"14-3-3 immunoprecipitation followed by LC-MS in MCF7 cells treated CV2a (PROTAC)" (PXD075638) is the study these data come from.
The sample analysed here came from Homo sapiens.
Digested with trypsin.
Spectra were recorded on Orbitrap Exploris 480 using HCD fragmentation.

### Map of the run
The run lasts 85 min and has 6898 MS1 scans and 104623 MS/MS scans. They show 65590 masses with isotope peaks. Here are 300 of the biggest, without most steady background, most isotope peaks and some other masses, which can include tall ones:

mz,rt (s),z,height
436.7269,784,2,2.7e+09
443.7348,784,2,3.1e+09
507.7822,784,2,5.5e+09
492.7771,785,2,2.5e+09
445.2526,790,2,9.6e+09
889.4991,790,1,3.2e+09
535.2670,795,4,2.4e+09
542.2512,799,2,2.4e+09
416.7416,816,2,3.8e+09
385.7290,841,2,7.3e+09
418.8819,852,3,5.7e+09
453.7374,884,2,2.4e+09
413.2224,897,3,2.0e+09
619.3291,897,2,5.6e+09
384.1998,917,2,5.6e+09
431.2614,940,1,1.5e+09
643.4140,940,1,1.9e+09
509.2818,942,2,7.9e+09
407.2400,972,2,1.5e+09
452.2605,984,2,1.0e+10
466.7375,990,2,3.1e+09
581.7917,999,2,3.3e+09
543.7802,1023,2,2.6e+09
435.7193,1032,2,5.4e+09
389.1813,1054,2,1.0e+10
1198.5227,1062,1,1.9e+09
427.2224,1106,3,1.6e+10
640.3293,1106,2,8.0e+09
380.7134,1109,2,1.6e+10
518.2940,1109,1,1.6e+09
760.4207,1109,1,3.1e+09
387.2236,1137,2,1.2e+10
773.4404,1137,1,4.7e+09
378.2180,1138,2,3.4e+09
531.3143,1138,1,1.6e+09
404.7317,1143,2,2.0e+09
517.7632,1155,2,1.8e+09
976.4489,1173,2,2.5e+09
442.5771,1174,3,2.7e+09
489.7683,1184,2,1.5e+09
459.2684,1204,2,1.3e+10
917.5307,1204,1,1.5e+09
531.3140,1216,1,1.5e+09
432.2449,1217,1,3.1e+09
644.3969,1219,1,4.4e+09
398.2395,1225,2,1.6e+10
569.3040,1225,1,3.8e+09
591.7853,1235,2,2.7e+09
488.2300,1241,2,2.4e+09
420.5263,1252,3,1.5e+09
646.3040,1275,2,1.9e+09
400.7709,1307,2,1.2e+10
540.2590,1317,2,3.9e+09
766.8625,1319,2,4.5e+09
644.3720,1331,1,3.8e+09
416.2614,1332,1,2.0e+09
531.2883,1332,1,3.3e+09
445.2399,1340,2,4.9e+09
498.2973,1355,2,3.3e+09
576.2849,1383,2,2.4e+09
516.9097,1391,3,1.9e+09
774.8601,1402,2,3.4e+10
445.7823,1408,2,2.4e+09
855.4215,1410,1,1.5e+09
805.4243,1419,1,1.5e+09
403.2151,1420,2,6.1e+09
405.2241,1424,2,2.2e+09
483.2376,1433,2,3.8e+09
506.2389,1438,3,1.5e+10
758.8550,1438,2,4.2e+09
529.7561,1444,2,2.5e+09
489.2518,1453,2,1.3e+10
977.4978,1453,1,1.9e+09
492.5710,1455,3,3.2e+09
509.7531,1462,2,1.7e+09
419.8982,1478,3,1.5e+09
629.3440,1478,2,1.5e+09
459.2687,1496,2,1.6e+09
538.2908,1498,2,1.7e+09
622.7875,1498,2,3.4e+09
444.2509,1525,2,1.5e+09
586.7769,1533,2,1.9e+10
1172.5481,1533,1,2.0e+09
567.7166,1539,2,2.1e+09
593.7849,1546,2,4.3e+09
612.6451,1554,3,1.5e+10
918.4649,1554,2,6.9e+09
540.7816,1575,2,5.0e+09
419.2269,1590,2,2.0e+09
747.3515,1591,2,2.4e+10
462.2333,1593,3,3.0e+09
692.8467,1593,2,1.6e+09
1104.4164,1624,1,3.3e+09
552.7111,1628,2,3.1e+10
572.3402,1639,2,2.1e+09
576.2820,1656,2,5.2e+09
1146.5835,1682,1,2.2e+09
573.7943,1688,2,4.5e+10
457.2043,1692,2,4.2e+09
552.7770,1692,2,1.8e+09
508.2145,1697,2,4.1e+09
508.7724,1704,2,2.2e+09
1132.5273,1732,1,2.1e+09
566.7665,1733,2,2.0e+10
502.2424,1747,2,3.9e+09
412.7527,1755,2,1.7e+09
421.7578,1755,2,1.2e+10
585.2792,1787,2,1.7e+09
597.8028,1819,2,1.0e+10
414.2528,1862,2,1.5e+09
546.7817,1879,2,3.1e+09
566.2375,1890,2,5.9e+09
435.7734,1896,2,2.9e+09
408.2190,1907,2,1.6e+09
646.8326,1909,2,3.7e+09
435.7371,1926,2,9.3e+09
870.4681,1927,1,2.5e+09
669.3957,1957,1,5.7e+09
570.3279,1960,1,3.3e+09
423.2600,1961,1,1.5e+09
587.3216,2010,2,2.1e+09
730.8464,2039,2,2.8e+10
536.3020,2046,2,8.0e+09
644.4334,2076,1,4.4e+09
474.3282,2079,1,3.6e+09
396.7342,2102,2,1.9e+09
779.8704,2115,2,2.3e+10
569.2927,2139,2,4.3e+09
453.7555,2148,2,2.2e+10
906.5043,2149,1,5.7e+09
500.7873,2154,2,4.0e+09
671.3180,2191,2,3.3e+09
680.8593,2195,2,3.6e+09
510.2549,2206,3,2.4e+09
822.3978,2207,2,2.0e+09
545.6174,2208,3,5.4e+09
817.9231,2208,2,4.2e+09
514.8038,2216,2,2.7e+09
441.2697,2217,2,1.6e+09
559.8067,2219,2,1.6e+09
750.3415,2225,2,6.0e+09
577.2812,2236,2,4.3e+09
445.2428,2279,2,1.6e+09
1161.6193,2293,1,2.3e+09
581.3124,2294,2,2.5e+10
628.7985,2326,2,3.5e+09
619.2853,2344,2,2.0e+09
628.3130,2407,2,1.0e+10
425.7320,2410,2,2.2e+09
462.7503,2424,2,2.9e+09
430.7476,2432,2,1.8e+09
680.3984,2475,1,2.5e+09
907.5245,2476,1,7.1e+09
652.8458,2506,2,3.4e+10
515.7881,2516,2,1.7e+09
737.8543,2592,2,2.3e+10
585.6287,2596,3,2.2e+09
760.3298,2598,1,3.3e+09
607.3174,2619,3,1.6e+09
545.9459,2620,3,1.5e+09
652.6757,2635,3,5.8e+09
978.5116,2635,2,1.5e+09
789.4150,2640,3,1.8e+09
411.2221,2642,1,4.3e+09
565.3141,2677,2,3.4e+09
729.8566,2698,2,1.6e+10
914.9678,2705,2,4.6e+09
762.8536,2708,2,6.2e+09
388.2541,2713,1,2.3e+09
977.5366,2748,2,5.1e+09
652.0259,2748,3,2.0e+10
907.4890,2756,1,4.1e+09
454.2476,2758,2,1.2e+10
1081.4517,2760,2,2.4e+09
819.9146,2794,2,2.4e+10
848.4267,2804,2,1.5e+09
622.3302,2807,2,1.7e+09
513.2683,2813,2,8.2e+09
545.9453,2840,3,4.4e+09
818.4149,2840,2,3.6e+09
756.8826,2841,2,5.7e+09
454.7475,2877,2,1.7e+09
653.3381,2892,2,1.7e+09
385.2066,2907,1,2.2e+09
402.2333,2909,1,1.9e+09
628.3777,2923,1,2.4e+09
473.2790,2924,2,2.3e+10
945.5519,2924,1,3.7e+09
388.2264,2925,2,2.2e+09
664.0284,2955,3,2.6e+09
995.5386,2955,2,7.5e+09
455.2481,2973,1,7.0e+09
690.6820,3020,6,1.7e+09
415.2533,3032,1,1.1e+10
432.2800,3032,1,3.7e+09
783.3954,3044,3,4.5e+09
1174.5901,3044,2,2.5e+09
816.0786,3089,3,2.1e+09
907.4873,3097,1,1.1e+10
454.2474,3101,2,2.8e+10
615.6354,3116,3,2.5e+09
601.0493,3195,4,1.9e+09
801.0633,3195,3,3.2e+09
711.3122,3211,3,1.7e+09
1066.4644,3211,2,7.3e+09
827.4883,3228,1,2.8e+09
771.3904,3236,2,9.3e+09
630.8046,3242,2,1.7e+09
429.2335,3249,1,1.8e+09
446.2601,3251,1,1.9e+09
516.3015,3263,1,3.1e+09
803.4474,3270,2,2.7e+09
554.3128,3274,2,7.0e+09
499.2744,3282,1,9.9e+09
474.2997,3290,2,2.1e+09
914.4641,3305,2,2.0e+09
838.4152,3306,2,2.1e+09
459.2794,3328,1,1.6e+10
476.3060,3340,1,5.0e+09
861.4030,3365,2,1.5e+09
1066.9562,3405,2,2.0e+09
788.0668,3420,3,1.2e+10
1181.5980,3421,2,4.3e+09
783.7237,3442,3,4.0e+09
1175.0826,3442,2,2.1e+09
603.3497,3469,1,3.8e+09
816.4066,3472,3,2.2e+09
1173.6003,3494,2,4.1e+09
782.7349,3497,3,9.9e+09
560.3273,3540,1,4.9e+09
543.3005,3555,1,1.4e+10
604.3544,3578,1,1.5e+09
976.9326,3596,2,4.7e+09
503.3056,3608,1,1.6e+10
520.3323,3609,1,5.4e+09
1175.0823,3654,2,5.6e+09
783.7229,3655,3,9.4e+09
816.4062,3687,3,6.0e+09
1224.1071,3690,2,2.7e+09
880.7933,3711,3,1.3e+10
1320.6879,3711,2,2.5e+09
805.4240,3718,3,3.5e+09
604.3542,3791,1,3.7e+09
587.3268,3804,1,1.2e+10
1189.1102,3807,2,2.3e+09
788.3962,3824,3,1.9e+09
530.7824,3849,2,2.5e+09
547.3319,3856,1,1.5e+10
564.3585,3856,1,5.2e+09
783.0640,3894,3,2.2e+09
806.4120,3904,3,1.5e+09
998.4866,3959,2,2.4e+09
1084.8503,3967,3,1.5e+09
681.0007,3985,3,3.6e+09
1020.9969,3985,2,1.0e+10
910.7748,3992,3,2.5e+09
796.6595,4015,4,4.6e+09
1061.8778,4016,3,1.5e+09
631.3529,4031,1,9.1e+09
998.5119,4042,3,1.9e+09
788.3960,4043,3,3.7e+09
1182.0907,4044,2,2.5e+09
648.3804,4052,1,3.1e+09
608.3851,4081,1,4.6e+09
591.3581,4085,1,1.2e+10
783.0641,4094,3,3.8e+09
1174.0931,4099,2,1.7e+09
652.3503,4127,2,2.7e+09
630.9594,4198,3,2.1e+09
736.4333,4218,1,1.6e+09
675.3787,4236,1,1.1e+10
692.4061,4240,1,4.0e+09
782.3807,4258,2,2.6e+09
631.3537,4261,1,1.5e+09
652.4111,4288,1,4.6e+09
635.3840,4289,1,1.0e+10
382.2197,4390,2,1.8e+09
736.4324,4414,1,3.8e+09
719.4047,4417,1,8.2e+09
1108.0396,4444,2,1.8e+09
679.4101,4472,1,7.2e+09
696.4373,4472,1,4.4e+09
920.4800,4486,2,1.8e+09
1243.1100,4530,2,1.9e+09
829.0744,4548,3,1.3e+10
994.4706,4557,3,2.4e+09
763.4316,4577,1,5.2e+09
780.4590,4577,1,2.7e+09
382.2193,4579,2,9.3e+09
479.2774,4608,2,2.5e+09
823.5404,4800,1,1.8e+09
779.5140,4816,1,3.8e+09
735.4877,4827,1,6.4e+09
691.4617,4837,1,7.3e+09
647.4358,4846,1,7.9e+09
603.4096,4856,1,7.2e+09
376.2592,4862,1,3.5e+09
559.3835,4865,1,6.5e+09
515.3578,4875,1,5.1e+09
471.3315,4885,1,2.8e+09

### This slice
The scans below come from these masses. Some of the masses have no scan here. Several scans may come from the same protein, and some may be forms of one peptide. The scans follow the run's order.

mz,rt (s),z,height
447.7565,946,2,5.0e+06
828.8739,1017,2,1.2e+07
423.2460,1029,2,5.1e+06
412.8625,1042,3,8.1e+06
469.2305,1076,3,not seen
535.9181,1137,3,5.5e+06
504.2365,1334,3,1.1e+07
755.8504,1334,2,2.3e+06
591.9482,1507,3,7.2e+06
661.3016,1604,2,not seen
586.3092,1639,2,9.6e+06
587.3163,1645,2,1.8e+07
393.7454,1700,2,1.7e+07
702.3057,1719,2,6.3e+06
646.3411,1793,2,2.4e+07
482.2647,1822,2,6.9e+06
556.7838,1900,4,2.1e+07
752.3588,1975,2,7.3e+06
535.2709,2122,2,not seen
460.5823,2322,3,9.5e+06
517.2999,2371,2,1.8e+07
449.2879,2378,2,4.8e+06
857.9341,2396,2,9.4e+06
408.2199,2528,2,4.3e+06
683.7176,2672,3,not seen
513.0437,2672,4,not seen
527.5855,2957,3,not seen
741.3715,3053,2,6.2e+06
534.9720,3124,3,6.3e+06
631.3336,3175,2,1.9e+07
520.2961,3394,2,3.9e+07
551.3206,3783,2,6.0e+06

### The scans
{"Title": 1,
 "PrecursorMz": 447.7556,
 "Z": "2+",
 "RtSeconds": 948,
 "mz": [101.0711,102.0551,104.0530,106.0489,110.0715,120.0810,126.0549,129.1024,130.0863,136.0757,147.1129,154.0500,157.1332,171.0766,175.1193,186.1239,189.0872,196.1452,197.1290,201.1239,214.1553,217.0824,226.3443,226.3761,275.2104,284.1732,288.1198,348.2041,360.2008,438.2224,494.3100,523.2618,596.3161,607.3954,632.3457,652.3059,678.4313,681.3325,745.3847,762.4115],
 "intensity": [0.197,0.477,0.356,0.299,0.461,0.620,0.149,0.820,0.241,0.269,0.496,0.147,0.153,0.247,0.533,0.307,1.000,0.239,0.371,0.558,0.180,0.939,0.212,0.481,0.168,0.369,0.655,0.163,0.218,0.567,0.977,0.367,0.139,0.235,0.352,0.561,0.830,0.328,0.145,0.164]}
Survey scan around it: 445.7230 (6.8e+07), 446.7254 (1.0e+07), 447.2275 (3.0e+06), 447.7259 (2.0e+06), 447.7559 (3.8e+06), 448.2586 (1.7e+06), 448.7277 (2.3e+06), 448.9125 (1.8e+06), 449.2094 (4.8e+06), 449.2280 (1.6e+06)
Identified fragments: {"y1": 147.1129, "y2": 284.1732, "y4": 494.3100, "y5": 607.3954, "y6": 678.4313, "b2": 217.0824, "b3": 288.1198, "y1-H2O": 129.1024, "y1-NH3": 130.0863, "a2": 189.0872, "internal-PLH": 348.2041, "E immonium": 102.0551, "H immonium": 110.0715}
Match: SEALPLHK 0.99

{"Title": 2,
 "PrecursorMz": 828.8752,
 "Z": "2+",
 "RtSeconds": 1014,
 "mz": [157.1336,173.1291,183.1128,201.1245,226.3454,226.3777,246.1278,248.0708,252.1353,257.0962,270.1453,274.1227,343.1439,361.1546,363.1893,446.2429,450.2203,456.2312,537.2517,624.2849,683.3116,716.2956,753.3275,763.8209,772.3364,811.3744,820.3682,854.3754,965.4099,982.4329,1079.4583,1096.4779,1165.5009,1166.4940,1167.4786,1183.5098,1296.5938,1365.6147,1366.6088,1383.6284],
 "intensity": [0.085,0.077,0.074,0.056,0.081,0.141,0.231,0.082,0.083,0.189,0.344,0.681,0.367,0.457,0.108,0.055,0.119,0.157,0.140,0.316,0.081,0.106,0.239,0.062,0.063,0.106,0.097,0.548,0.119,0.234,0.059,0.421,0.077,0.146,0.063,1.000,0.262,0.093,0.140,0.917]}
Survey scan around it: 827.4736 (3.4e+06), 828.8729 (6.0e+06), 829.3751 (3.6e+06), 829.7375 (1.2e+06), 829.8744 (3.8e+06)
Identified fragments: {"y3": 363.1893, "y4": 450.2203, "y5": 537.2517, "y6": 624.2849, "y7": 753.3275, "y8": 854.3754, "y9": 982.4329, "y10": 1096.4779, "y11": 1183.5098, "y12": 1296.5938, "y13": 1383.6284, "y14^2": 772.3364, "b2": 274.1227, "b3": 361.1546, "y9-NH3": 965.4099, "y10-NH3": 1079.4583, "y11-H2O": 1165.5009, "y13-H2O": 1365.6147, "y13-NH3": 1366.6088, "y13-H2O^2": 683.3116, "y14-NH3^2": 763.8209, "b3-H2O": 343.1439, "b4-H2O": 456.2312, "a2": 246.1278, "precursor-NH3^2": 820.3682, "internal-SL-CO": 173.1291, "internal-SL-H2O": 183.1128, "internal-SL": 201.1245, "internal-C(cam)S": 248.0708}
Match: LC(cam)SLSNQTESSSSEK 0.99

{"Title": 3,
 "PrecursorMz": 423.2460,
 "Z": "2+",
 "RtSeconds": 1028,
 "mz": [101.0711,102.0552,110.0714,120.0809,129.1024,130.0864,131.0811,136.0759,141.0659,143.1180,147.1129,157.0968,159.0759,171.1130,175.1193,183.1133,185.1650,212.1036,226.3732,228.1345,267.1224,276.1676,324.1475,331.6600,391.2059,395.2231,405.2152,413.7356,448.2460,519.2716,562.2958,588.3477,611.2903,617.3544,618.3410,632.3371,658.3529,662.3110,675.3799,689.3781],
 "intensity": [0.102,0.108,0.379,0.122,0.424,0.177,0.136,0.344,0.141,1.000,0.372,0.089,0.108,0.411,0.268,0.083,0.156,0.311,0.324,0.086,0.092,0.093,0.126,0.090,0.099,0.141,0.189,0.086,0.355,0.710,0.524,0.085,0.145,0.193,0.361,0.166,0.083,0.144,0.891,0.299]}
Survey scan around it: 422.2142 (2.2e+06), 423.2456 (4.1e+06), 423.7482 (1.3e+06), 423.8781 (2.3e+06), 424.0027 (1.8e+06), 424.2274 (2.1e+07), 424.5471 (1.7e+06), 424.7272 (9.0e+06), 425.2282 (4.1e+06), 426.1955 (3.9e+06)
Identified fragments: {"y1": 175.1193, "y5": 562.2958, "y6": 675.3799, "b2": 171.1130, "y6-NH3": 658.3529, "a2": 143.1180}
Match: AVLNSVSR 0.98

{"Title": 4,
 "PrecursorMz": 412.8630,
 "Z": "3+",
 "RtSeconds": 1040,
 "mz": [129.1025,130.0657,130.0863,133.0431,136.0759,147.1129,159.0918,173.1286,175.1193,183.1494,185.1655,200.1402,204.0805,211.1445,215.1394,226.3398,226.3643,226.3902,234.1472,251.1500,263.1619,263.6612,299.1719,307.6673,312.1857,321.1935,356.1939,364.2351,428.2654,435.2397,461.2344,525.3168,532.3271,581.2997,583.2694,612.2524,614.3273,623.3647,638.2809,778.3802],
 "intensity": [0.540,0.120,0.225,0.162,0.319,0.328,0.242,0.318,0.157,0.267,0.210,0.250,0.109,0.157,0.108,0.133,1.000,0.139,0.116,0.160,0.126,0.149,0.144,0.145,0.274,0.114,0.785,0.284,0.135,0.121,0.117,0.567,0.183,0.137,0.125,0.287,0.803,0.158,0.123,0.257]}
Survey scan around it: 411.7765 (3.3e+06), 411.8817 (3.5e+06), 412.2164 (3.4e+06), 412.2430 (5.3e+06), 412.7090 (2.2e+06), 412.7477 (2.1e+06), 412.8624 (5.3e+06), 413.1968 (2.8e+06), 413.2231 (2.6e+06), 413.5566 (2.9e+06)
Identified fragments: {"y1": 147.1129, "y3": 435.2397, "y6": 778.3802, "y9^2": 583.2694, "y1-H2O": 129.1025, "y1-NH3": 130.0863, "a2": 204.0805, "C(cam) immonium": 133.0431}
Match: AC(cam)NLDDIC(cam)KK 0.90

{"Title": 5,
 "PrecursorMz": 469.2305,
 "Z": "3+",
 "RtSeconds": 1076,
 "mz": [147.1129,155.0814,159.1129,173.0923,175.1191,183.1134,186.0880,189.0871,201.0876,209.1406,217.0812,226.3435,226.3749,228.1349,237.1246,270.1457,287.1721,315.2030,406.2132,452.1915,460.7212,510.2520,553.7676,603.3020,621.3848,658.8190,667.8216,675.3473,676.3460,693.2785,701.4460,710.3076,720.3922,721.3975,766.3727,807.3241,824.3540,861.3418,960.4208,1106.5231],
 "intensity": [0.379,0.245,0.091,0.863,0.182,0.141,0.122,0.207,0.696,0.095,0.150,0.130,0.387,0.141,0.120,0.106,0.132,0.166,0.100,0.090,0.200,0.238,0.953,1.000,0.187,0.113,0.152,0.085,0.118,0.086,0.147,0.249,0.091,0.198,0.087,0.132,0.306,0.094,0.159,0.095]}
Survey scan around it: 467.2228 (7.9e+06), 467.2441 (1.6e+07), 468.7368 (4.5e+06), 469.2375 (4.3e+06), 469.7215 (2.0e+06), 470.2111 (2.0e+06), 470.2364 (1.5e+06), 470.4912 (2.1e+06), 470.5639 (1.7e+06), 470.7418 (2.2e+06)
Identified fragments: {"y1": 147.1129, "y3": 406.2132, "y9^2": 510.2520, "y10": 1106.5231, "y10^2": 553.7676, "y11^2": 603.3020, "y12^2": 667.8216, "b2": 201.0876, "y12-H2O^2": 658.8190, "a2": 173.0923}
Match: AEVSGGDRLDC(cam)VK 0.99

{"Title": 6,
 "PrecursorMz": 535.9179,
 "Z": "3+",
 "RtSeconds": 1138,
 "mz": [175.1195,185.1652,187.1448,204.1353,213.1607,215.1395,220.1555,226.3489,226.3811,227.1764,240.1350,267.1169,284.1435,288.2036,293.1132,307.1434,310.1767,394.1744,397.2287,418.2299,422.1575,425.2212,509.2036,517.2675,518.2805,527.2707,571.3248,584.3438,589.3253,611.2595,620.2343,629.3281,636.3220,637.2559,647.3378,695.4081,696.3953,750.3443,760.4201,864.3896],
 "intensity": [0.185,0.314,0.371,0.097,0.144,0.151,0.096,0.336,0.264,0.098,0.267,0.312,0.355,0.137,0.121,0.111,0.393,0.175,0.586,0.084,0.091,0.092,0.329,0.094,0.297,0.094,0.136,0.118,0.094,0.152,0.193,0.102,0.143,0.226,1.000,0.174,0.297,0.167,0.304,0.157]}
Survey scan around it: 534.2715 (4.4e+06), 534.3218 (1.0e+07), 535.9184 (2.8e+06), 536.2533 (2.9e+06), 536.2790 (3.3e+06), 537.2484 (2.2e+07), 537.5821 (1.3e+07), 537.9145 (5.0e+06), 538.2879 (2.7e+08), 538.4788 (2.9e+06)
Identified fragments: {"y2": 307.1434, "y3": 394.1744, "y4": 509.2036, "y5": 637.2559, "y6": 750.3443, "y7": 864.3896, "y5-NH3": 620.2343, "b2-H2O": 240.1350, "b5-H2O": 611.2595}
Match: EKPNC(cam)LNLQDSC(cam)K 0.99

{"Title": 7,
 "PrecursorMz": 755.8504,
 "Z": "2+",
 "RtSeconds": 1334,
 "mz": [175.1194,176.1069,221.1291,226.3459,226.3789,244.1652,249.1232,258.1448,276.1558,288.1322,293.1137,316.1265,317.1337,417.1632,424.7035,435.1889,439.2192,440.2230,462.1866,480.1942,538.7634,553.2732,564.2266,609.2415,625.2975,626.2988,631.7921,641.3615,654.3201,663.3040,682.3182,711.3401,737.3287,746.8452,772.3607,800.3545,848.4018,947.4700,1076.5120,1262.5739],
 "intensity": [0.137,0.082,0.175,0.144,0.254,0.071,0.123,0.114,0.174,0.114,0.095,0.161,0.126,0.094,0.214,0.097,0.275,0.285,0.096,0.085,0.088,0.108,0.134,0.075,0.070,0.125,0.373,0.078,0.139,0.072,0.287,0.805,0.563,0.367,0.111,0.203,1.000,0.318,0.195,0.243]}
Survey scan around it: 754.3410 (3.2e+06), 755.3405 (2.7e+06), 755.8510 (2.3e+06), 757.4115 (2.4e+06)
Identified fragments: {"y1": 175.1194, "y5": 553.2732, "y6": 654.3201, "y7": 711.3401, "y8": 848.4018, "y8^2": 424.7035, "y9": 947.4700, "y10": 1076.5120, "y10^2": 538.7634, "y12": 1262.5739, "y12^2": 631.7921, "y13^2": 682.3182, "b2": 249.1232, "b4": 435.1889, "b5": 564.2266, "b6": 663.3040, "b7": 800.3545, "b3-H2O": 288.1322, "a2": 221.1291, "a7": 772.3607, "precursor-H2O^2": 746.8452, "internal-TGEE": 417.1632}
Match: FTGEEVHGTSGSFR 0.99

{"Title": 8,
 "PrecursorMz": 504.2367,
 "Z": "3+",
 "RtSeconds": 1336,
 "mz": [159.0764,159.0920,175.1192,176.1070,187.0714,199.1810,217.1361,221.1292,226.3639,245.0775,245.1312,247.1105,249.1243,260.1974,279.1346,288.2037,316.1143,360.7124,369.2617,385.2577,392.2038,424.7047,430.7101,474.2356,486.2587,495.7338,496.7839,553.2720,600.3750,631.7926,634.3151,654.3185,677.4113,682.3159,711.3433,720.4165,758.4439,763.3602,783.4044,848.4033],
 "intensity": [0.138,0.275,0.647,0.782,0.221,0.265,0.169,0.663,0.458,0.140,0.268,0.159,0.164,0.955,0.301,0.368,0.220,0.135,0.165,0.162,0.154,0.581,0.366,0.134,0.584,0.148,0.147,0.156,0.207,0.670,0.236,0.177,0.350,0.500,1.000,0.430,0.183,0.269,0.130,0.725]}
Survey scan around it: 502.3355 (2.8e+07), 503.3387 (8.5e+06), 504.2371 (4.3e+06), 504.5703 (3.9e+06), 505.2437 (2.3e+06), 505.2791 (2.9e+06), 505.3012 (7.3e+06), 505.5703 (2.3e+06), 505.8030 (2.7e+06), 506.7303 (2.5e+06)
Same neutral mass as scan 7, in a different charge state and at about the same time. The peaks in common include scan 7's y1, y5, y6, y7, y8, y8^2, y12^2 and y13^2.
Identified fragments: {"y1": 175.1192, "y5": 553.2720, "y6": 654.3185, "y7": 711.3433, "y8": 848.4033, "y8^2": 424.7047, "y9^2": 474.2356, "y12^2": 631.7926, "y13^2": 682.3159, "b2": 249.1243, "a2": 221.1292, "internal-GEE": 316.1143}
Match: FTGEEVHGTSGSFR 0.99

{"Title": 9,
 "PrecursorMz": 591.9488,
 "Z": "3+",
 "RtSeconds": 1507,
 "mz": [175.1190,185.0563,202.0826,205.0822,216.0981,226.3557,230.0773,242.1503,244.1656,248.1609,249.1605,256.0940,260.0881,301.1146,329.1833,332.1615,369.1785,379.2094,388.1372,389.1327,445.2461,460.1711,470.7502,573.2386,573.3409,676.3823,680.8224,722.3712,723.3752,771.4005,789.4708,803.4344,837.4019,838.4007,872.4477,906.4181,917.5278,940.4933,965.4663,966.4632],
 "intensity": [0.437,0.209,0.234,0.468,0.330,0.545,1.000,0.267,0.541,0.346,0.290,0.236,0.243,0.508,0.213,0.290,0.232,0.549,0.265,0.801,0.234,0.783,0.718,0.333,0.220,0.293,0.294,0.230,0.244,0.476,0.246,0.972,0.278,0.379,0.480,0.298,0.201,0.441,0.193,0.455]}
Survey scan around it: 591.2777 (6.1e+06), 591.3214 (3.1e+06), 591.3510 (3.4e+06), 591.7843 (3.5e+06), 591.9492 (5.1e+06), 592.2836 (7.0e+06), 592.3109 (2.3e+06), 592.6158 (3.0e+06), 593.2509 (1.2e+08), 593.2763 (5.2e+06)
Identified fragments: {"y7": 771.4005, "y8": 872.4477, "y13^2": 680.8224, "b2": 230.0773, "b3": 301.1146, "a2": 202.0826}
Match: DNALSASNETSSAEHLK 0.90

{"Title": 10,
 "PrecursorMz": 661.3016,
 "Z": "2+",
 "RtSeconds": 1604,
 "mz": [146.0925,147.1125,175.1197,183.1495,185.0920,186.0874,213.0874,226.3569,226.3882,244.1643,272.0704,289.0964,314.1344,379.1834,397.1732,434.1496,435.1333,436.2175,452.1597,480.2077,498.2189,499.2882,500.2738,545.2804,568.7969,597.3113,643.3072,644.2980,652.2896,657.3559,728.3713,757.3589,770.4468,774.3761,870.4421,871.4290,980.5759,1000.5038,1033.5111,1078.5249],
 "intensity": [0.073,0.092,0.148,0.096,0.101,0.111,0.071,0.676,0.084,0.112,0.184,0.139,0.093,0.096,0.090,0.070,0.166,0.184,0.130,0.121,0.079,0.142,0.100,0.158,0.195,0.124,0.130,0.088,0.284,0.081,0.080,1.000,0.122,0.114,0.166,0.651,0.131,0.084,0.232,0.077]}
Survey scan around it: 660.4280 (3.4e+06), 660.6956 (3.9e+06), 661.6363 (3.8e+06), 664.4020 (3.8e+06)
Identified fragments: {"y1": 175.1197, "y5": 545.2804, "y7": 757.3589, "y7^2": 379.1834, "y8": 870.4421, "y9": 1033.5111, "b2": 289.0964, "b3": 452.1597, "b2-NH3": 272.0704, "b3-H2O": 434.1496, "b3-NH3": 435.1333, "internal-PD-CO": 185.0920, "internal-NA": 186.0874, "internal-PD": 213.0874}
Match: QC(cam)YLPDNAQGR 0.99

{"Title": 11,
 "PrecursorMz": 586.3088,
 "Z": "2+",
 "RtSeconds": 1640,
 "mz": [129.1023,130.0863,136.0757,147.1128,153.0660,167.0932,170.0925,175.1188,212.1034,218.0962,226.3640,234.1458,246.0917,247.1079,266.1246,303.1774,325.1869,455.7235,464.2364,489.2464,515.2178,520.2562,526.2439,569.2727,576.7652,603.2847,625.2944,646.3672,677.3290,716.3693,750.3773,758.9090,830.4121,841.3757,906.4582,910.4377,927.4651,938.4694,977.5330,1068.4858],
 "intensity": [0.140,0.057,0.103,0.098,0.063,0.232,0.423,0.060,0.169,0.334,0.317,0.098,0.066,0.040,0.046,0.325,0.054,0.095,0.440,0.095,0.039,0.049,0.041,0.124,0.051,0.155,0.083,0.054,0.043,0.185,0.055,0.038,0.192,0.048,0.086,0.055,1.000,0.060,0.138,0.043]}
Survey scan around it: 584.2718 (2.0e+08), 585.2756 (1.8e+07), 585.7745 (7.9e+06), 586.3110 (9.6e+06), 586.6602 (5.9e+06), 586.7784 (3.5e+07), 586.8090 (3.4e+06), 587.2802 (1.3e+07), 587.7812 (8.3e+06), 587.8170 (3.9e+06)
Identified fragments: {"y1": 147.1128, "y2": 234.1458, "y4": 526.2439, "y8": 977.5330, "b5": 646.3672, "b7": 938.4694, "y1-H2O": 129.1023, "y1-NH3": 130.0863, "a1": 167.0932, "Y immonium": 136.0757}
Match: (cam)-HPQLLYESK 0.55; else H(cam)PQLLYESK 0.15
The fragments leave the site open.

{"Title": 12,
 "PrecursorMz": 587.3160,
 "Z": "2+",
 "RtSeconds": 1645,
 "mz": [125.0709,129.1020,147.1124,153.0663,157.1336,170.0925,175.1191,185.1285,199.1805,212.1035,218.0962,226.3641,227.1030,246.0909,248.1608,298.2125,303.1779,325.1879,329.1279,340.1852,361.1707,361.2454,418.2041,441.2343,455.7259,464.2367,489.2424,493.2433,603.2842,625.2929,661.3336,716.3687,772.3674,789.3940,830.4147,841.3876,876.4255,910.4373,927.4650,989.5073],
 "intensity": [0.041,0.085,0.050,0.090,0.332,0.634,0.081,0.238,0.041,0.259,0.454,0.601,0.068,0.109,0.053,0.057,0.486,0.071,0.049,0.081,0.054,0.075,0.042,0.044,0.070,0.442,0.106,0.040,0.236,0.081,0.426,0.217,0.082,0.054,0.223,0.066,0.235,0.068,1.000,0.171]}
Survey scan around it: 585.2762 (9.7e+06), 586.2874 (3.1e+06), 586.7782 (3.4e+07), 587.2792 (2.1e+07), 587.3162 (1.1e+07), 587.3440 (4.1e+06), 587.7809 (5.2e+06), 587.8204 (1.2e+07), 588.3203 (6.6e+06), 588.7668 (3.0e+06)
Identified fragments: {"y1": 147.1124, "y4": 493.2433, "y6": 661.3336, "y7": 789.3940, "y8": 876.4255, "y9": 989.5073, "b2": 185.1285, "b3": 298.2125, "y1-H2O": 129.1020, "y7-NH3": 772.3674, "a2": 157.1336, "internal-PAC(cam)": 329.1279}
Match: AILSQPAC(cam)VSK 0.90

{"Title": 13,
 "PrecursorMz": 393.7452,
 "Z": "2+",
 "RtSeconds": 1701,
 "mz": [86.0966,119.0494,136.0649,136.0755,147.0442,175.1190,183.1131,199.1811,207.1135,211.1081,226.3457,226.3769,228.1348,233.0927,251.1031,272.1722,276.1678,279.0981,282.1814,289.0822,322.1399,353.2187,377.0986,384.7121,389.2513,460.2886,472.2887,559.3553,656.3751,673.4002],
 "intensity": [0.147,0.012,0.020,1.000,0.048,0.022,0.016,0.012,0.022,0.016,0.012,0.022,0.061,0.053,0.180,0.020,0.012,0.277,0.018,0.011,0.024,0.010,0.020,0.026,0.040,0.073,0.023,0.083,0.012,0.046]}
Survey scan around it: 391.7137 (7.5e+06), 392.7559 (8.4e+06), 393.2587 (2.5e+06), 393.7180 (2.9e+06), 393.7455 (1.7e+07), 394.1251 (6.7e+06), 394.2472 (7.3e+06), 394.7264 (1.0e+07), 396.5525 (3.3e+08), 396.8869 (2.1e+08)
Identified fragments: {"y1": 175.1190, "y2": 276.1678, "y3": 389.2513, "y4": 460.2886, "y5": 559.3553, "y6": 673.4002, "b2": 228.1348, "y6-NH3": 656.3751, "b2-NH3": 211.1081, "L/I immonium": 86.0966}
Match: LNVAITR 0.50; else LNVALTR 0.50
These differ only by I and L, which have the same mass.

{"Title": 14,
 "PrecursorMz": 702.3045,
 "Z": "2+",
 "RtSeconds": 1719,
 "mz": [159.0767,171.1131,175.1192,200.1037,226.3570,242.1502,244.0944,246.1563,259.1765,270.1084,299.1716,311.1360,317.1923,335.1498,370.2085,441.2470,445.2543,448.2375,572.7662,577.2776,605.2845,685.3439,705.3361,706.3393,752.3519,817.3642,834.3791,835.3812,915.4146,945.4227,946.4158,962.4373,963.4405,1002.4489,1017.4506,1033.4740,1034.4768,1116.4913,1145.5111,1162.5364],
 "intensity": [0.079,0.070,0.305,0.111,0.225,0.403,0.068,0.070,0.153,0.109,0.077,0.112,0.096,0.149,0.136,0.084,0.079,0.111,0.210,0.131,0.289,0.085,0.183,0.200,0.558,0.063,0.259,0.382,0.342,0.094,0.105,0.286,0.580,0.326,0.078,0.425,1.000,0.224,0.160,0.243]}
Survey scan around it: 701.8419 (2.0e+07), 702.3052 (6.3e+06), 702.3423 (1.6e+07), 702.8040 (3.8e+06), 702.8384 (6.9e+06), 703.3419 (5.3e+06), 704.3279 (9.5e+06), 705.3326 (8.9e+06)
Identified fragments: {"y1": 175.1192, "y2": 246.1563, "y3": 317.1923, "y4": 445.2543, "y5": 605.2845, "y6": 752.3519, "y7": 915.4146, "y8": 1002.4489, "y9": 1116.4913, "b2": 159.0767, "b3-H2O": 270.1084}
Match: ASENSYFC(cam)QAAR 0.99
Probable second peptide in the scan: AGLQAQEQELC(cam)R (2+), giving b3 242.1502, y2 335.1498, b4 370.2085, b5 441.2470, y3 448.2375, y4 577.2776, y5 705.3361, y6 834.3791, y7 962.4373, y8 1033.4740

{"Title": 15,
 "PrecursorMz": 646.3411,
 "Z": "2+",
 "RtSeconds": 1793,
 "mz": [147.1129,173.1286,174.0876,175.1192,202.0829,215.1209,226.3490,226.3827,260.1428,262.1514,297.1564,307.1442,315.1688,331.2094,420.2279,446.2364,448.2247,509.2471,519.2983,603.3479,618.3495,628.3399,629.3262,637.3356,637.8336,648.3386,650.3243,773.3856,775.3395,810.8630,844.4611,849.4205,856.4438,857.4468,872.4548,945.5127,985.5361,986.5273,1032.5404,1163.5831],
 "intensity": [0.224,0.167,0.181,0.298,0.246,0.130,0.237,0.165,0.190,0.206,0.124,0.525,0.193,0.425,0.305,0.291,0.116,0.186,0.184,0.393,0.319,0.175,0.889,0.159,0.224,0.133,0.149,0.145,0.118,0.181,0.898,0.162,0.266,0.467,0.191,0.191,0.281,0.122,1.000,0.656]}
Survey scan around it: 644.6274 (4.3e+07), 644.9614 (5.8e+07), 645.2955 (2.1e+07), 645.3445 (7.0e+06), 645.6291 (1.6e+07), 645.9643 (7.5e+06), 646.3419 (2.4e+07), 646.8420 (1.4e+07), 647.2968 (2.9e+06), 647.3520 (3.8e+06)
Identified fragments: {"y1": 147.1129, "y2": 307.1442, "y3": 420.2279, "y4": 519.2983, "y5": 648.3386, "y7": 844.4611, "y8": 945.5127, "y9": 1032.5404, "y10": 1163.5831, "b2": 260.1428, "b4": 448.2247, "b7": 773.3856, "b8": 872.4548, "b9": 985.5361, "precursor-H2O^2": 637.3356, "precursor-NH3^2": 637.8336}
Match: KMSTPVEVLC(cam)K 0.99

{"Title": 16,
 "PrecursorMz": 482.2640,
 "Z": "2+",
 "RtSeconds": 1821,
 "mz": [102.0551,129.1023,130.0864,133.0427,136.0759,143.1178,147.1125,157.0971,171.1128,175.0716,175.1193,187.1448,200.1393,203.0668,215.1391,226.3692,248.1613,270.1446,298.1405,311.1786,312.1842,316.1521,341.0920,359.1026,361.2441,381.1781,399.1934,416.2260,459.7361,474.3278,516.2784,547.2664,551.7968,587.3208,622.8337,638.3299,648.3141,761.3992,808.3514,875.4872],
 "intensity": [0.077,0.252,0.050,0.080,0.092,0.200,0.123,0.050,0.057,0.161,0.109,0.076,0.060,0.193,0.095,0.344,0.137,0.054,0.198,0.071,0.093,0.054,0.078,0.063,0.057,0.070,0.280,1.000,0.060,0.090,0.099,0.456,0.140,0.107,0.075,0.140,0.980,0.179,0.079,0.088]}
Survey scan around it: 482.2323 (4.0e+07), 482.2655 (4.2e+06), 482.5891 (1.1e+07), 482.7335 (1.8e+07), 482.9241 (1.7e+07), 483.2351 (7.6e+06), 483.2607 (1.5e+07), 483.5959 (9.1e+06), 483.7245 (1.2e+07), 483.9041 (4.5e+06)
Identified fragments: {"y1": 147.1125, "y2": 248.1613, "y3": 361.2441, "y4": 474.3278, "y1-H2O": 129.1023, "y1-NH3": 130.0864, "b3-H2O": 359.1026, "a1": 102.0551, "C(cam) immonium": 133.0427}
Match: ESC(cam)ILITK 0.90

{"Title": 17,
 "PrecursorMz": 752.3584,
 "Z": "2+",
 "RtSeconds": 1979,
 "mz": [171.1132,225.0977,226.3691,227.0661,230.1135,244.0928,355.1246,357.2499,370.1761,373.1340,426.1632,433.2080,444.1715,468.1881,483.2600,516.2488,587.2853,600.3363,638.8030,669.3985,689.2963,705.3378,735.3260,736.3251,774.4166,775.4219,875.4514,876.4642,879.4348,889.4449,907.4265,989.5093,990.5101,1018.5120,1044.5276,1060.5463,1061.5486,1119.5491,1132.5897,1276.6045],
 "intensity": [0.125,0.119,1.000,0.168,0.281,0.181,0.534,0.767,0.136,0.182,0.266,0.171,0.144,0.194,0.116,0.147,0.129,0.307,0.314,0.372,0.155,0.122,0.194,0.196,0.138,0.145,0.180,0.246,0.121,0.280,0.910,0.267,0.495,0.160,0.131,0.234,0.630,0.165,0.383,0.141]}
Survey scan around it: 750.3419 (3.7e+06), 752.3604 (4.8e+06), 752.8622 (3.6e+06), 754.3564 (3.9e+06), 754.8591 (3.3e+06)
Identified fragments: {"y3": 357.2499, "y7": 774.4166, "y8": 875.4514, "y9": 989.5093, "y10": 1060.5463, "b3": 373.1340, "b4": 444.1715, "b2-H2O": 227.0661, "b3-H2O": 355.1246, "b4-H2O": 426.1632}
Match: EDQAANTSC(cam)GLPLK 0.90

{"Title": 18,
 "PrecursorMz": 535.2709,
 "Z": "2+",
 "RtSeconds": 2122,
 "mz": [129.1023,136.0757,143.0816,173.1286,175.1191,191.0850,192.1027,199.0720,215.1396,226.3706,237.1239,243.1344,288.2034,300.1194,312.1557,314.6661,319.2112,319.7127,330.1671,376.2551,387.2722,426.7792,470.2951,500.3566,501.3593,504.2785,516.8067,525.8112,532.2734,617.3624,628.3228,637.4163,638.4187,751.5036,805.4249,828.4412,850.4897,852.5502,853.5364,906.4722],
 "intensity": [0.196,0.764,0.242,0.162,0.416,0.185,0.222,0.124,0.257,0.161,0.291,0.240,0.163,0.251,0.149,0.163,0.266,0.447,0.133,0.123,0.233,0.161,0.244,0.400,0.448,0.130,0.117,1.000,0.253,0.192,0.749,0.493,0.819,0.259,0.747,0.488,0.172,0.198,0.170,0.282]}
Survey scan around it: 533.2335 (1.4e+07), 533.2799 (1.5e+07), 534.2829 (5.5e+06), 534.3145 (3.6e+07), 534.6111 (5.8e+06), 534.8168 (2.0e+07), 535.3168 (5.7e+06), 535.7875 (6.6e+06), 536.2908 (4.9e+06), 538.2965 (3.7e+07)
Identified fragments: {"y1": 175.1191, "y4": 504.2785, "y5": 617.3624, "y7": 805.4249, "y8": 906.4722, "a2": 237.1239, "internal-ETV-H2O": 312.1557, "internal-ETV": 330.1671, "Y immonium": 136.0757}
Match: YTGMLETVR 0.99

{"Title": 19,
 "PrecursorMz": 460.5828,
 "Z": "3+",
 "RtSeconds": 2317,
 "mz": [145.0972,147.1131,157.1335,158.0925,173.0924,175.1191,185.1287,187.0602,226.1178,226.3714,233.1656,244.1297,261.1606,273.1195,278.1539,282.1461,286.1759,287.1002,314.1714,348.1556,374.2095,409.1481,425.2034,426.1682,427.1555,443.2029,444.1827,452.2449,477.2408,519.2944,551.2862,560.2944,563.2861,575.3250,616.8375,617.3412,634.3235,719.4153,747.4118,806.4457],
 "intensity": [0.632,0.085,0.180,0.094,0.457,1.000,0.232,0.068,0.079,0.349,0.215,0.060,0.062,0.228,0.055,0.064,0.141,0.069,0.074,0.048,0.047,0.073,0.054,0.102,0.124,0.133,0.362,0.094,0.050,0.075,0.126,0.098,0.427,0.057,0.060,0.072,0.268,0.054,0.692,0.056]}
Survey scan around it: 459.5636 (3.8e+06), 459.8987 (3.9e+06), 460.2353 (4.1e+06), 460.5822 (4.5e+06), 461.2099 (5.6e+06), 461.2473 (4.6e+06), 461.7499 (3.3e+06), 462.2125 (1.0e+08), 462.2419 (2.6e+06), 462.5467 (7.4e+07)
Identified fragments: {"y1": 175.1191, "y6": 747.4118, "y6^2": 374.2095, "y9^2": 560.2944, "y10^2": 616.8375, "b2": 261.1606, "y1-NH3": 158.0925, "b9-NH3^2": 551.2862, "a2": 233.1656, "y10^2+i": 617.3412}
Match: FLEDKPQFISR 0.90

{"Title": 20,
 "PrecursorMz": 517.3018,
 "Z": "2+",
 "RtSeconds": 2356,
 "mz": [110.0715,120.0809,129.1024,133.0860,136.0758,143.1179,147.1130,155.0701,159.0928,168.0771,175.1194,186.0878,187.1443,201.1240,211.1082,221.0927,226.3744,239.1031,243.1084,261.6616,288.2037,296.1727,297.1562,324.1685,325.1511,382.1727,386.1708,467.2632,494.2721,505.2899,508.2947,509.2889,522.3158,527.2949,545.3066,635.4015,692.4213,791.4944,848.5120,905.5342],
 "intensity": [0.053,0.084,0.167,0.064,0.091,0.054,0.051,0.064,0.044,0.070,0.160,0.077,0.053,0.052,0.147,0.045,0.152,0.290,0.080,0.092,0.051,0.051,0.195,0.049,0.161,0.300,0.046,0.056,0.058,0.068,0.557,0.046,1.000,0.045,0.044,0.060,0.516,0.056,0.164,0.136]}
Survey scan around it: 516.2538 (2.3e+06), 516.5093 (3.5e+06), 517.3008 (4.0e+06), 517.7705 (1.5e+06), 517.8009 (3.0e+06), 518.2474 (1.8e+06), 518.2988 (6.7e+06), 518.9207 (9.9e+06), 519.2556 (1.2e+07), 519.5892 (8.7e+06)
Identified fragments: {"y1": 175.1194, "y2": 288.2037, "y4": 522.3158, "y5": 635.4015, "y6": 692.4213, "y7": 791.4944, "y8": 848.5120, "y9": 905.5342, "b2": 186.0878, "b3": 243.1084, "y4-NH3": 505.2899, "b2-H2O": 168.0771, "b4-H2O": 324.1685, "b4-NH3": 325.1511, "b5-NH3": 382.1727, "b6-H2O": 494.2721, "precursor-H2O^2": 508.2947, "H immonium": 110.0715}
Match: QGGVGIPHIR 0.99

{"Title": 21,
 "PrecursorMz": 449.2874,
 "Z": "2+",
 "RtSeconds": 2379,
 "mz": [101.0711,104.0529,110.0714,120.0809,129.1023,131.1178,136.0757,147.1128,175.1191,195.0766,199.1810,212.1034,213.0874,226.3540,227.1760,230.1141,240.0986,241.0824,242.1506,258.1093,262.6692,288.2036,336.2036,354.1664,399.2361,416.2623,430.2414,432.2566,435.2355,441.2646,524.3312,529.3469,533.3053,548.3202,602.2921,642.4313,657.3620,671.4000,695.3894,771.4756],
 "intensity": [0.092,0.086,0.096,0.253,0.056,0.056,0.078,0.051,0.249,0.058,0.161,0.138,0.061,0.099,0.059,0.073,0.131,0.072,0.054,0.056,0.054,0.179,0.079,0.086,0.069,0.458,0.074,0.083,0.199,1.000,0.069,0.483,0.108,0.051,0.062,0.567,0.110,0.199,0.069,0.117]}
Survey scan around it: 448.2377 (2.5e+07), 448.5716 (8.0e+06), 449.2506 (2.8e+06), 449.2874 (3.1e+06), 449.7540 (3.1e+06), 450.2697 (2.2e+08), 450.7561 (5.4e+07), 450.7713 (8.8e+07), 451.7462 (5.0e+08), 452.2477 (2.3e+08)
Identified fragments: {"y1": 175.1191, "y4": 524.3312, "y4^2": 262.6692, "y5": 671.4000, "y5^2": 336.2036, "b2": 227.1760, "a2": 199.1810, "H immonium": 110.0714, "F immonium": 120.0809}
Match: LIFHLVR 0.65

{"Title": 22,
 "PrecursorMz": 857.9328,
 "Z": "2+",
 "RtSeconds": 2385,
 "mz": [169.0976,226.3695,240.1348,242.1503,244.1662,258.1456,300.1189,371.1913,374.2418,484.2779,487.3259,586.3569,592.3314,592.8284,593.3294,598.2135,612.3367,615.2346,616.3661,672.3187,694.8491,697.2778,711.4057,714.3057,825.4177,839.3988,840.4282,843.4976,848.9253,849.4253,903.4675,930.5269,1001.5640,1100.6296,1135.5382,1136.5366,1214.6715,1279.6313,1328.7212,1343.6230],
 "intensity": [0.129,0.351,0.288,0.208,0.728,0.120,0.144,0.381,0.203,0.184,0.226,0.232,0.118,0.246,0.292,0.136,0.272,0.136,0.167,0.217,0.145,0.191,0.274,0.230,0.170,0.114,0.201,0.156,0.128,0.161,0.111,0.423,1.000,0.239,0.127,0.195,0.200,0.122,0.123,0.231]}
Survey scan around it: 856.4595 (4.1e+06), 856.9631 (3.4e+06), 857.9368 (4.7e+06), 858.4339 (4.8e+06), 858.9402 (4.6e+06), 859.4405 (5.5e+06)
Identified fragments: {"y2": 244.1662, "y6": 586.3569, "y9": 843.4976, "y10": 930.5269, "y11": 1001.5640, "y12": 1100.6296, "y13": 1214.6715, "y14": 1328.7212, "b3": 300.1189, "b6": 615.2346, "b7": 714.3057, "b6-NH3": 598.2135, "b7-NH3": 697.2778, "precursor-H2O^2": 848.9253, "precursor-NH3^2": 849.4253, "internal-VAS-H2O": 240.1348, "internal-VAS": 258.1456}
Match: SPDSNNVASSAVGTALPK 0.99

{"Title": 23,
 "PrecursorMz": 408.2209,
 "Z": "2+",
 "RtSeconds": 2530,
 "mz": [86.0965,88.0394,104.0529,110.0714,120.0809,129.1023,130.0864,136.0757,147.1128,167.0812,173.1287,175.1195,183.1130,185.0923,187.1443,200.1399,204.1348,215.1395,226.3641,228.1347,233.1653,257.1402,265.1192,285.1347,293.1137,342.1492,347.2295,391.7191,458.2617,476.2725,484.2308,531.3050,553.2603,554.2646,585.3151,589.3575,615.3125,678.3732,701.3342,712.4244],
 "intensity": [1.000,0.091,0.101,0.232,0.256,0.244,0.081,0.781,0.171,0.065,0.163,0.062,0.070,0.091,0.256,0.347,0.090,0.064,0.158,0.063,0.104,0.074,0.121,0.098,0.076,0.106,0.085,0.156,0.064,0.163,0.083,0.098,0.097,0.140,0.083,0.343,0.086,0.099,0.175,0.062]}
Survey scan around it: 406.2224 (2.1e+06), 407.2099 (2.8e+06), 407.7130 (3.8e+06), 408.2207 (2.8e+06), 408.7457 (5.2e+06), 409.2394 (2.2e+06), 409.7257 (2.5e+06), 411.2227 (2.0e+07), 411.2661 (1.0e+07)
Identified fragments: {"y1": 147.1128, "y5": 615.3125, "y1-H2O": 129.1023, "y1-NH3": 130.0864, "b2-H2O": 183.1130, "a2": 173.1287, "L/I immonium": 86.0965, "F immonium": 120.0809}
Match: SLFFSSK 0.75; else LSTYFGK 0.05
Another sequence also explains some of the peaks.

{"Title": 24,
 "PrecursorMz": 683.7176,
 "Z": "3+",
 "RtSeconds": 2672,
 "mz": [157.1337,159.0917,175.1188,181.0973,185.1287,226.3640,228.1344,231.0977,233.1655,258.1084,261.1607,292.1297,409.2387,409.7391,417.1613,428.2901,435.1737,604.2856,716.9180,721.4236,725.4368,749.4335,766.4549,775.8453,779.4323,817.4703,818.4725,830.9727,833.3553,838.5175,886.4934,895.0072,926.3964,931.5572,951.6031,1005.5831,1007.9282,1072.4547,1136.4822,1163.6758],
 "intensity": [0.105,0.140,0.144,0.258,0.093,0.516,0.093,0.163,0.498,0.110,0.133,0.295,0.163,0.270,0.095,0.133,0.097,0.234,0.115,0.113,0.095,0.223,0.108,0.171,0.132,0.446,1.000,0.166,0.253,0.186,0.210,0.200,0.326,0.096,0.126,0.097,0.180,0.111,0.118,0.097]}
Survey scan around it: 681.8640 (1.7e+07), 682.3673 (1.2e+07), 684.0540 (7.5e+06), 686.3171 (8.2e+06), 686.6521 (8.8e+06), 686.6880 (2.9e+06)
Identified fragments: {"y4": 428.2901, "y7": 749.4335, "y9": 1005.5831, "y13^2": 716.9180, "y14^2": 766.4549, "y15^2": 830.9727, "y16^2": 895.0072, "b2": 261.1607, "y16-NH3^2": 886.4934, "a2": 233.1655}
Match: FLQEVNSLIQKPSHPLAK 0.90

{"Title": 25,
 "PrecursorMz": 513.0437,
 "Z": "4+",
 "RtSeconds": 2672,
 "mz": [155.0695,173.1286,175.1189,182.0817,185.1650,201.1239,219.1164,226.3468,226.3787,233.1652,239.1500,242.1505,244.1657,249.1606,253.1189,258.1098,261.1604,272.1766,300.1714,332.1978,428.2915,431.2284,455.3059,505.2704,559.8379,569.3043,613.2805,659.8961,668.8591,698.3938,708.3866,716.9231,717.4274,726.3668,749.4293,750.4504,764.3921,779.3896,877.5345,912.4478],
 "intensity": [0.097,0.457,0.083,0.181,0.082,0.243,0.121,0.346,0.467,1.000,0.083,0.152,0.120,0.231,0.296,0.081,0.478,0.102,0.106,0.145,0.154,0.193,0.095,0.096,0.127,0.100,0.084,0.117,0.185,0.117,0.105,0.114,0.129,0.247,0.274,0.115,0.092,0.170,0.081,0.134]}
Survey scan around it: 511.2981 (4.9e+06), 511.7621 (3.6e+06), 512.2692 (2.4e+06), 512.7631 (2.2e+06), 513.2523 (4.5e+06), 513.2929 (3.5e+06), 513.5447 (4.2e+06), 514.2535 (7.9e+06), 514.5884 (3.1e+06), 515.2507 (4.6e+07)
The same neutral mass as scan 24, in a different charge state and at about the same time. Shared peaks include scan 24's b2, y4, y7 and y13^2.
Identified fragments: {"y4": 428.2915, "y7": 749.4293, "y8": 877.5345, "y10^2": 559.8379, "y12^2": 659.8961, "y13^2": 716.9231, "b2": 261.1604, "y2-NH3": 201.1239, "a2": 233.1652, "y13^2+i": 717.4274}
Match: FLQEVNSLIQKPSHPLAK 0.90

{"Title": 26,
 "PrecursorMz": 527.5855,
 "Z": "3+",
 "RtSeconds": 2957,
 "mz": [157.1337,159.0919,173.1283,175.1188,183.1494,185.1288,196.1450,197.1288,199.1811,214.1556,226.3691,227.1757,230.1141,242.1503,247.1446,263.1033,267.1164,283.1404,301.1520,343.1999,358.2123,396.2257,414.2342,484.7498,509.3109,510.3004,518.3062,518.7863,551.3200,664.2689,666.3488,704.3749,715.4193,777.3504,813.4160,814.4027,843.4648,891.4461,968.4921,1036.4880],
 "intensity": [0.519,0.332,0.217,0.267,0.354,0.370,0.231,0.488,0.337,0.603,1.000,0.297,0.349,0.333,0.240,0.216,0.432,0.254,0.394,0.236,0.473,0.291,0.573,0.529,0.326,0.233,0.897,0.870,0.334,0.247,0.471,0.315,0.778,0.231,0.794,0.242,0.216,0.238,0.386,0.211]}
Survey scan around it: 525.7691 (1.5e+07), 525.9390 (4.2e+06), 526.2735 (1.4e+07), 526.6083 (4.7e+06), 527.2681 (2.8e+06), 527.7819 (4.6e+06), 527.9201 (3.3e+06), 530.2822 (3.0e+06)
Identified fragments: {"y1": 175.1188, "y8": 1036.4880, "b2": 185.1288, "a2": 157.1337}
Match: AILSC(cam)GYDLHFER 0.65

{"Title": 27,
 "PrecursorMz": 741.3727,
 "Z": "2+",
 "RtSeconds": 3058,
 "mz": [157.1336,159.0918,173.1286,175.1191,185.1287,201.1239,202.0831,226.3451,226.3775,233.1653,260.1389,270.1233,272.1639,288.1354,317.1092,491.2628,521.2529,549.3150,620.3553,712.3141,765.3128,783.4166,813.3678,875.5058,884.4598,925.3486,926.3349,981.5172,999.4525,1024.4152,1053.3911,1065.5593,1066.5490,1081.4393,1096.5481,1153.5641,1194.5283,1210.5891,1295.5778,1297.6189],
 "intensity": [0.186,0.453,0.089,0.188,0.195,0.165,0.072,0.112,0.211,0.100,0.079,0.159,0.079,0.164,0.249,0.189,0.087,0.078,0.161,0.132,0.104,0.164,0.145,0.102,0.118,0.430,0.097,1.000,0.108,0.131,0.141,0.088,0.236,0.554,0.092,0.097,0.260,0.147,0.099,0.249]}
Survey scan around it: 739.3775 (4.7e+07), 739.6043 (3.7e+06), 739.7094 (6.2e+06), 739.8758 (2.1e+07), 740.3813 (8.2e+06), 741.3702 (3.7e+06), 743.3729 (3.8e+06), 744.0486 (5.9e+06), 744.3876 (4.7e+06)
Identified fragments: {"y1": 175.1191, "y4": 549.3150, "y5": 620.3553, "y6": 783.4166, "y7": 884.4598, "y8": 981.5172, "y8^2": 491.2628, "y9": 1096.5481, "y10": 1153.5641, "y11": 1210.5891, "y12": 1297.6189, "b2": 185.1287, "b3": 272.1639, "a2": 157.1336, "internal-SGG": 202.0831, "internal-SGGD": 317.1092}
Match: LASGGDPTYAFNIR 0.99

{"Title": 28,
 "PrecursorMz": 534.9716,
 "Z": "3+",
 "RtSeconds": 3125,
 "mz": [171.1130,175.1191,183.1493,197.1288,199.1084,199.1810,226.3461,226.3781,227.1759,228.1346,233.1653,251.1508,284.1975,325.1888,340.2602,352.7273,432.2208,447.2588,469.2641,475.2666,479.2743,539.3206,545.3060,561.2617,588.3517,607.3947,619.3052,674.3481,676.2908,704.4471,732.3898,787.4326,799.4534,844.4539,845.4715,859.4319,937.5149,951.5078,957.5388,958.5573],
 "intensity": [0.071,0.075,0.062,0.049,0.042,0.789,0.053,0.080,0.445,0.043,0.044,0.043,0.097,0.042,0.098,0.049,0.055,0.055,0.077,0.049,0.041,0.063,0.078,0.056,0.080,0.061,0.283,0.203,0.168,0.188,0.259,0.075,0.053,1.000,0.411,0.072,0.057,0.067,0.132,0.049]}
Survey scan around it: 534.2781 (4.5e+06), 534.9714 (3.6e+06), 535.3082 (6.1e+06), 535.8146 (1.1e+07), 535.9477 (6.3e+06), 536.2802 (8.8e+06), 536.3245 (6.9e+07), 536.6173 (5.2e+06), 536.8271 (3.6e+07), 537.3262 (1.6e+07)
Identified fragments: {"y5": 607.3947, "y6": 704.4471, "y6^2": 352.7273, "y8": 951.5078, "b2": 199.1084, "b5": 539.3206, "a2": 171.1130}
Match: TPVQLLSC(cam)PPHLLK 0.90
Probable second peptide in the scan: LLGLEEQLR (2+), giving y1 175.1191, b2 227.1759, b3 284.1975, y4 545.3060, y5 674.3481, y6 787.4326, y7 844.4539, y8 957.5388

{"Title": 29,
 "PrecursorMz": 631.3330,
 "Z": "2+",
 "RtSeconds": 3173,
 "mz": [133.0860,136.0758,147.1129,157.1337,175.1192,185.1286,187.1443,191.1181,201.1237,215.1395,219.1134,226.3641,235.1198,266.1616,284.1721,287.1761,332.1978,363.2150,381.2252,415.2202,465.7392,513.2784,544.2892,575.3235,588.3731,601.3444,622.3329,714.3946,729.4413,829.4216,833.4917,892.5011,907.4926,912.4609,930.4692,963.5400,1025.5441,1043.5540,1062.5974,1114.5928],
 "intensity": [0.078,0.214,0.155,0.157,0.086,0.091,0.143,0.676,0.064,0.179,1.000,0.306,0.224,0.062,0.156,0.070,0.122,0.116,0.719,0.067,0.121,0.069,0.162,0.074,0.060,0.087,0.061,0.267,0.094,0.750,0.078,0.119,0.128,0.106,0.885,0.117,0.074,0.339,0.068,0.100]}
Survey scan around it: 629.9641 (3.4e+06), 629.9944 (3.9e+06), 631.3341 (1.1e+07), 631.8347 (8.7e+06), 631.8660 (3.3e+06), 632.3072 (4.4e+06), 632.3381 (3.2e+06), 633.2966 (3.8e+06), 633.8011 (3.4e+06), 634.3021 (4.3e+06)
Identified fragments: {"y1": 147.1129, "y2": 284.1721, "y9": 930.4692, "y9^2": 465.7392, "y10": 1043.5540, "b2": 219.1134, "b3": 332.1978, "y2-H2O": 266.1616, "y9-H2O": 912.4609, "y10-H2O": 1025.5441, "y10-H2O^2": 513.2784, "a2": 191.1181, "precursor-H2O^2": 622.3329, "internal-TL-CO": 187.1443, "internal-IS": 201.1237, "internal-TL": 215.1395}
Match: AFISSSTLNGHK 0.35; else EAVVAMIGSVER as its M+1 isotope 0.15
Another sequence also explains some of the peaks.

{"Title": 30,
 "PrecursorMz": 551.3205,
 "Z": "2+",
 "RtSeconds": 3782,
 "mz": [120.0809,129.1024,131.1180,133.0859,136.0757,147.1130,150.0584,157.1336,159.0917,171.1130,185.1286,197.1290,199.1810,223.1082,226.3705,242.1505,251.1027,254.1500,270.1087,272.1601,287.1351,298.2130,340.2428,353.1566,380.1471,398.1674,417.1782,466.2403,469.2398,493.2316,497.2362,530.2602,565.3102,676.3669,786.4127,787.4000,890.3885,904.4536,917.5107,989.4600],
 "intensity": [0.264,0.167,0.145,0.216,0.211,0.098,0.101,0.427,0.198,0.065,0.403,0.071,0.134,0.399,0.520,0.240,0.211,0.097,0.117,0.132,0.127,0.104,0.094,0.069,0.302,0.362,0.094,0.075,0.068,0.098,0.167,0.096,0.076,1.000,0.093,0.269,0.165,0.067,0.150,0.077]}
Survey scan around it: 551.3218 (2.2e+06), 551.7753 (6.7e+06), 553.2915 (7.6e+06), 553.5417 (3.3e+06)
Identified fragments: {"y1": 147.1130, "y6": 676.3669, "y8": 917.5107, "b2": 185.1286, "b3": 298.2130, "y1-H2O": 129.1024, "y7-H2O": 786.4127, "y7-NH3": 787.4000, "a2": 157.1336, "internal-PGD": 270.1087, "internal-QPGD": 398.1674, "internal-PGDF": 417.1782, "internal-PGDFL": 530.2602, "F immonium": 120.0809}
Match: ALLQPGDFLK 0.90

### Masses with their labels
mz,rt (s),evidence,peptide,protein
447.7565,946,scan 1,SEALPLHK,HECTD4
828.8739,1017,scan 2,LC(cam)SLSNQTESSSSEK,HECTD4
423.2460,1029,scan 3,AVLNSVSR,HECTD4
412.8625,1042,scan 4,AC(cam)NLDDIC(cam)KK,GFRA1
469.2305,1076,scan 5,AEVSGGDRLDC(cam)VK,GFRA1
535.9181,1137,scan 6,EKPNC(cam)LNLQDSC(cam)K,GFRA1
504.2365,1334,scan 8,FTGEEVHGTSGSFR,HECTD4
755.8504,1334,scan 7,FTGEEVHGTSGSFR,HECTD4
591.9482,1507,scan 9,DNALSASNETSSAEHLK,MYO9A
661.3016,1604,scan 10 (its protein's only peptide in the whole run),QC(cam)YLPDNAQGR,DTX2 (rests on one peptide)
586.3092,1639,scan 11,(cam)-HPQLLYESK (uncertain),"CSNK1A1 (or a close relative), if the peptide is right"
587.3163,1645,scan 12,AILSQPAC(cam)VSK,HECTD4
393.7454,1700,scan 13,LNVAITR (I or L uncertain),HECTD4 (or a close relative)
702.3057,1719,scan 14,ASENSYFC(cam)QAAR,HECTD4
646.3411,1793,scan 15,KMSTPVEVLC(cam)K,CSNK1A1 (or a close relative)
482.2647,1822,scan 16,ESC(cam)ILITK,HECTD4
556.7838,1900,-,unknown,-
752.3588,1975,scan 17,EDQAANTSC(cam)GLPLK,HECTD4
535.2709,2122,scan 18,YTGMLETVR,MYO9A (or a close relative)
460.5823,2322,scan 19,FLEDKPQFISR,MYO9A
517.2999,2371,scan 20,QGGVGIPHIR,CSNK1A1
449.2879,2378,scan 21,LIFHLVR (uncertain),"MYO9A, if the peptide is right"
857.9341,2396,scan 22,SPDSNNVASSAVGTALPK,HECTD4
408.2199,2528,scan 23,SLFFSSK (uncertain),"ARHGAP29, if the peptide is right"
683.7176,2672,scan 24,FLQEVNSLIQKPSHPLAK,HECTD4
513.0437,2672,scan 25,FLQEVNSLIQKPSHPLAK,HECTD4
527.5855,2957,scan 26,AILSC(cam)GYDLHFER (uncertain),"HECTD4, if the peptide is right"
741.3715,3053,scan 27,LASGGDPTYAFNIR,HECTD4
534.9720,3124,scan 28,TPVQLLSC(cam)PPHLLK,PLEKHG5
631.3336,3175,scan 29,AFISSSTLNGHK (only a guess),-
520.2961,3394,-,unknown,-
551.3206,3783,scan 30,ALLQPGDFLK,PLEKHG5

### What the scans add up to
- Scans 1, 2, 3, 7, 8, 12, 13, 14, 16, 17, 22, 24, 25 and 27: 12 peptides of Probable E3 ubiquitin-protein ligase HECTD4 (HECTD4, Q9Y4D8). These scans cover residues 112-125, 417-424, 1027-1044, 1298-1312, 1399-1409, 1805-1812, 2342-2359, 2536-2542, 3360-3367, 3600-3611 and 3625-3652 of its 3996 residues. 1 of the peptides could also come from a close relative. Scan 26 may belong here too.
- Scans 4, 5 and 6: 3 peptides of GDNF family receptor alpha-1 (GFRA1, P56159). These scans cover residues 19-31, 160-169 and 239-251 of its 465 residues.
- Scans 9, 18 and 19: 3 peptides of Unconventional myosin-IXa (MYO9A, B2RTY4). These scans cover residues 938-946, 1371-1387 and 2480-2490 of its 2548 residues. 1 of the peptides could also come from a close relative. Scan 21 may belong here too.
- Scans 15 and 20: 2 peptides of Casein kinase I isoform alpha (CSNK1A1, P48729). These scans cover residues 68-77 and 240-250 of its 337 residues. 1 of the peptides could also come from a close relative. Scan 11 may belong here too.
- Scans 28 and 30: 2 peptides of Pleckstrin homology domain-containing family G member 5 (PLEKHG5, O94827). These scans cover residues 414-423 and 862-875 of its 1006 residues.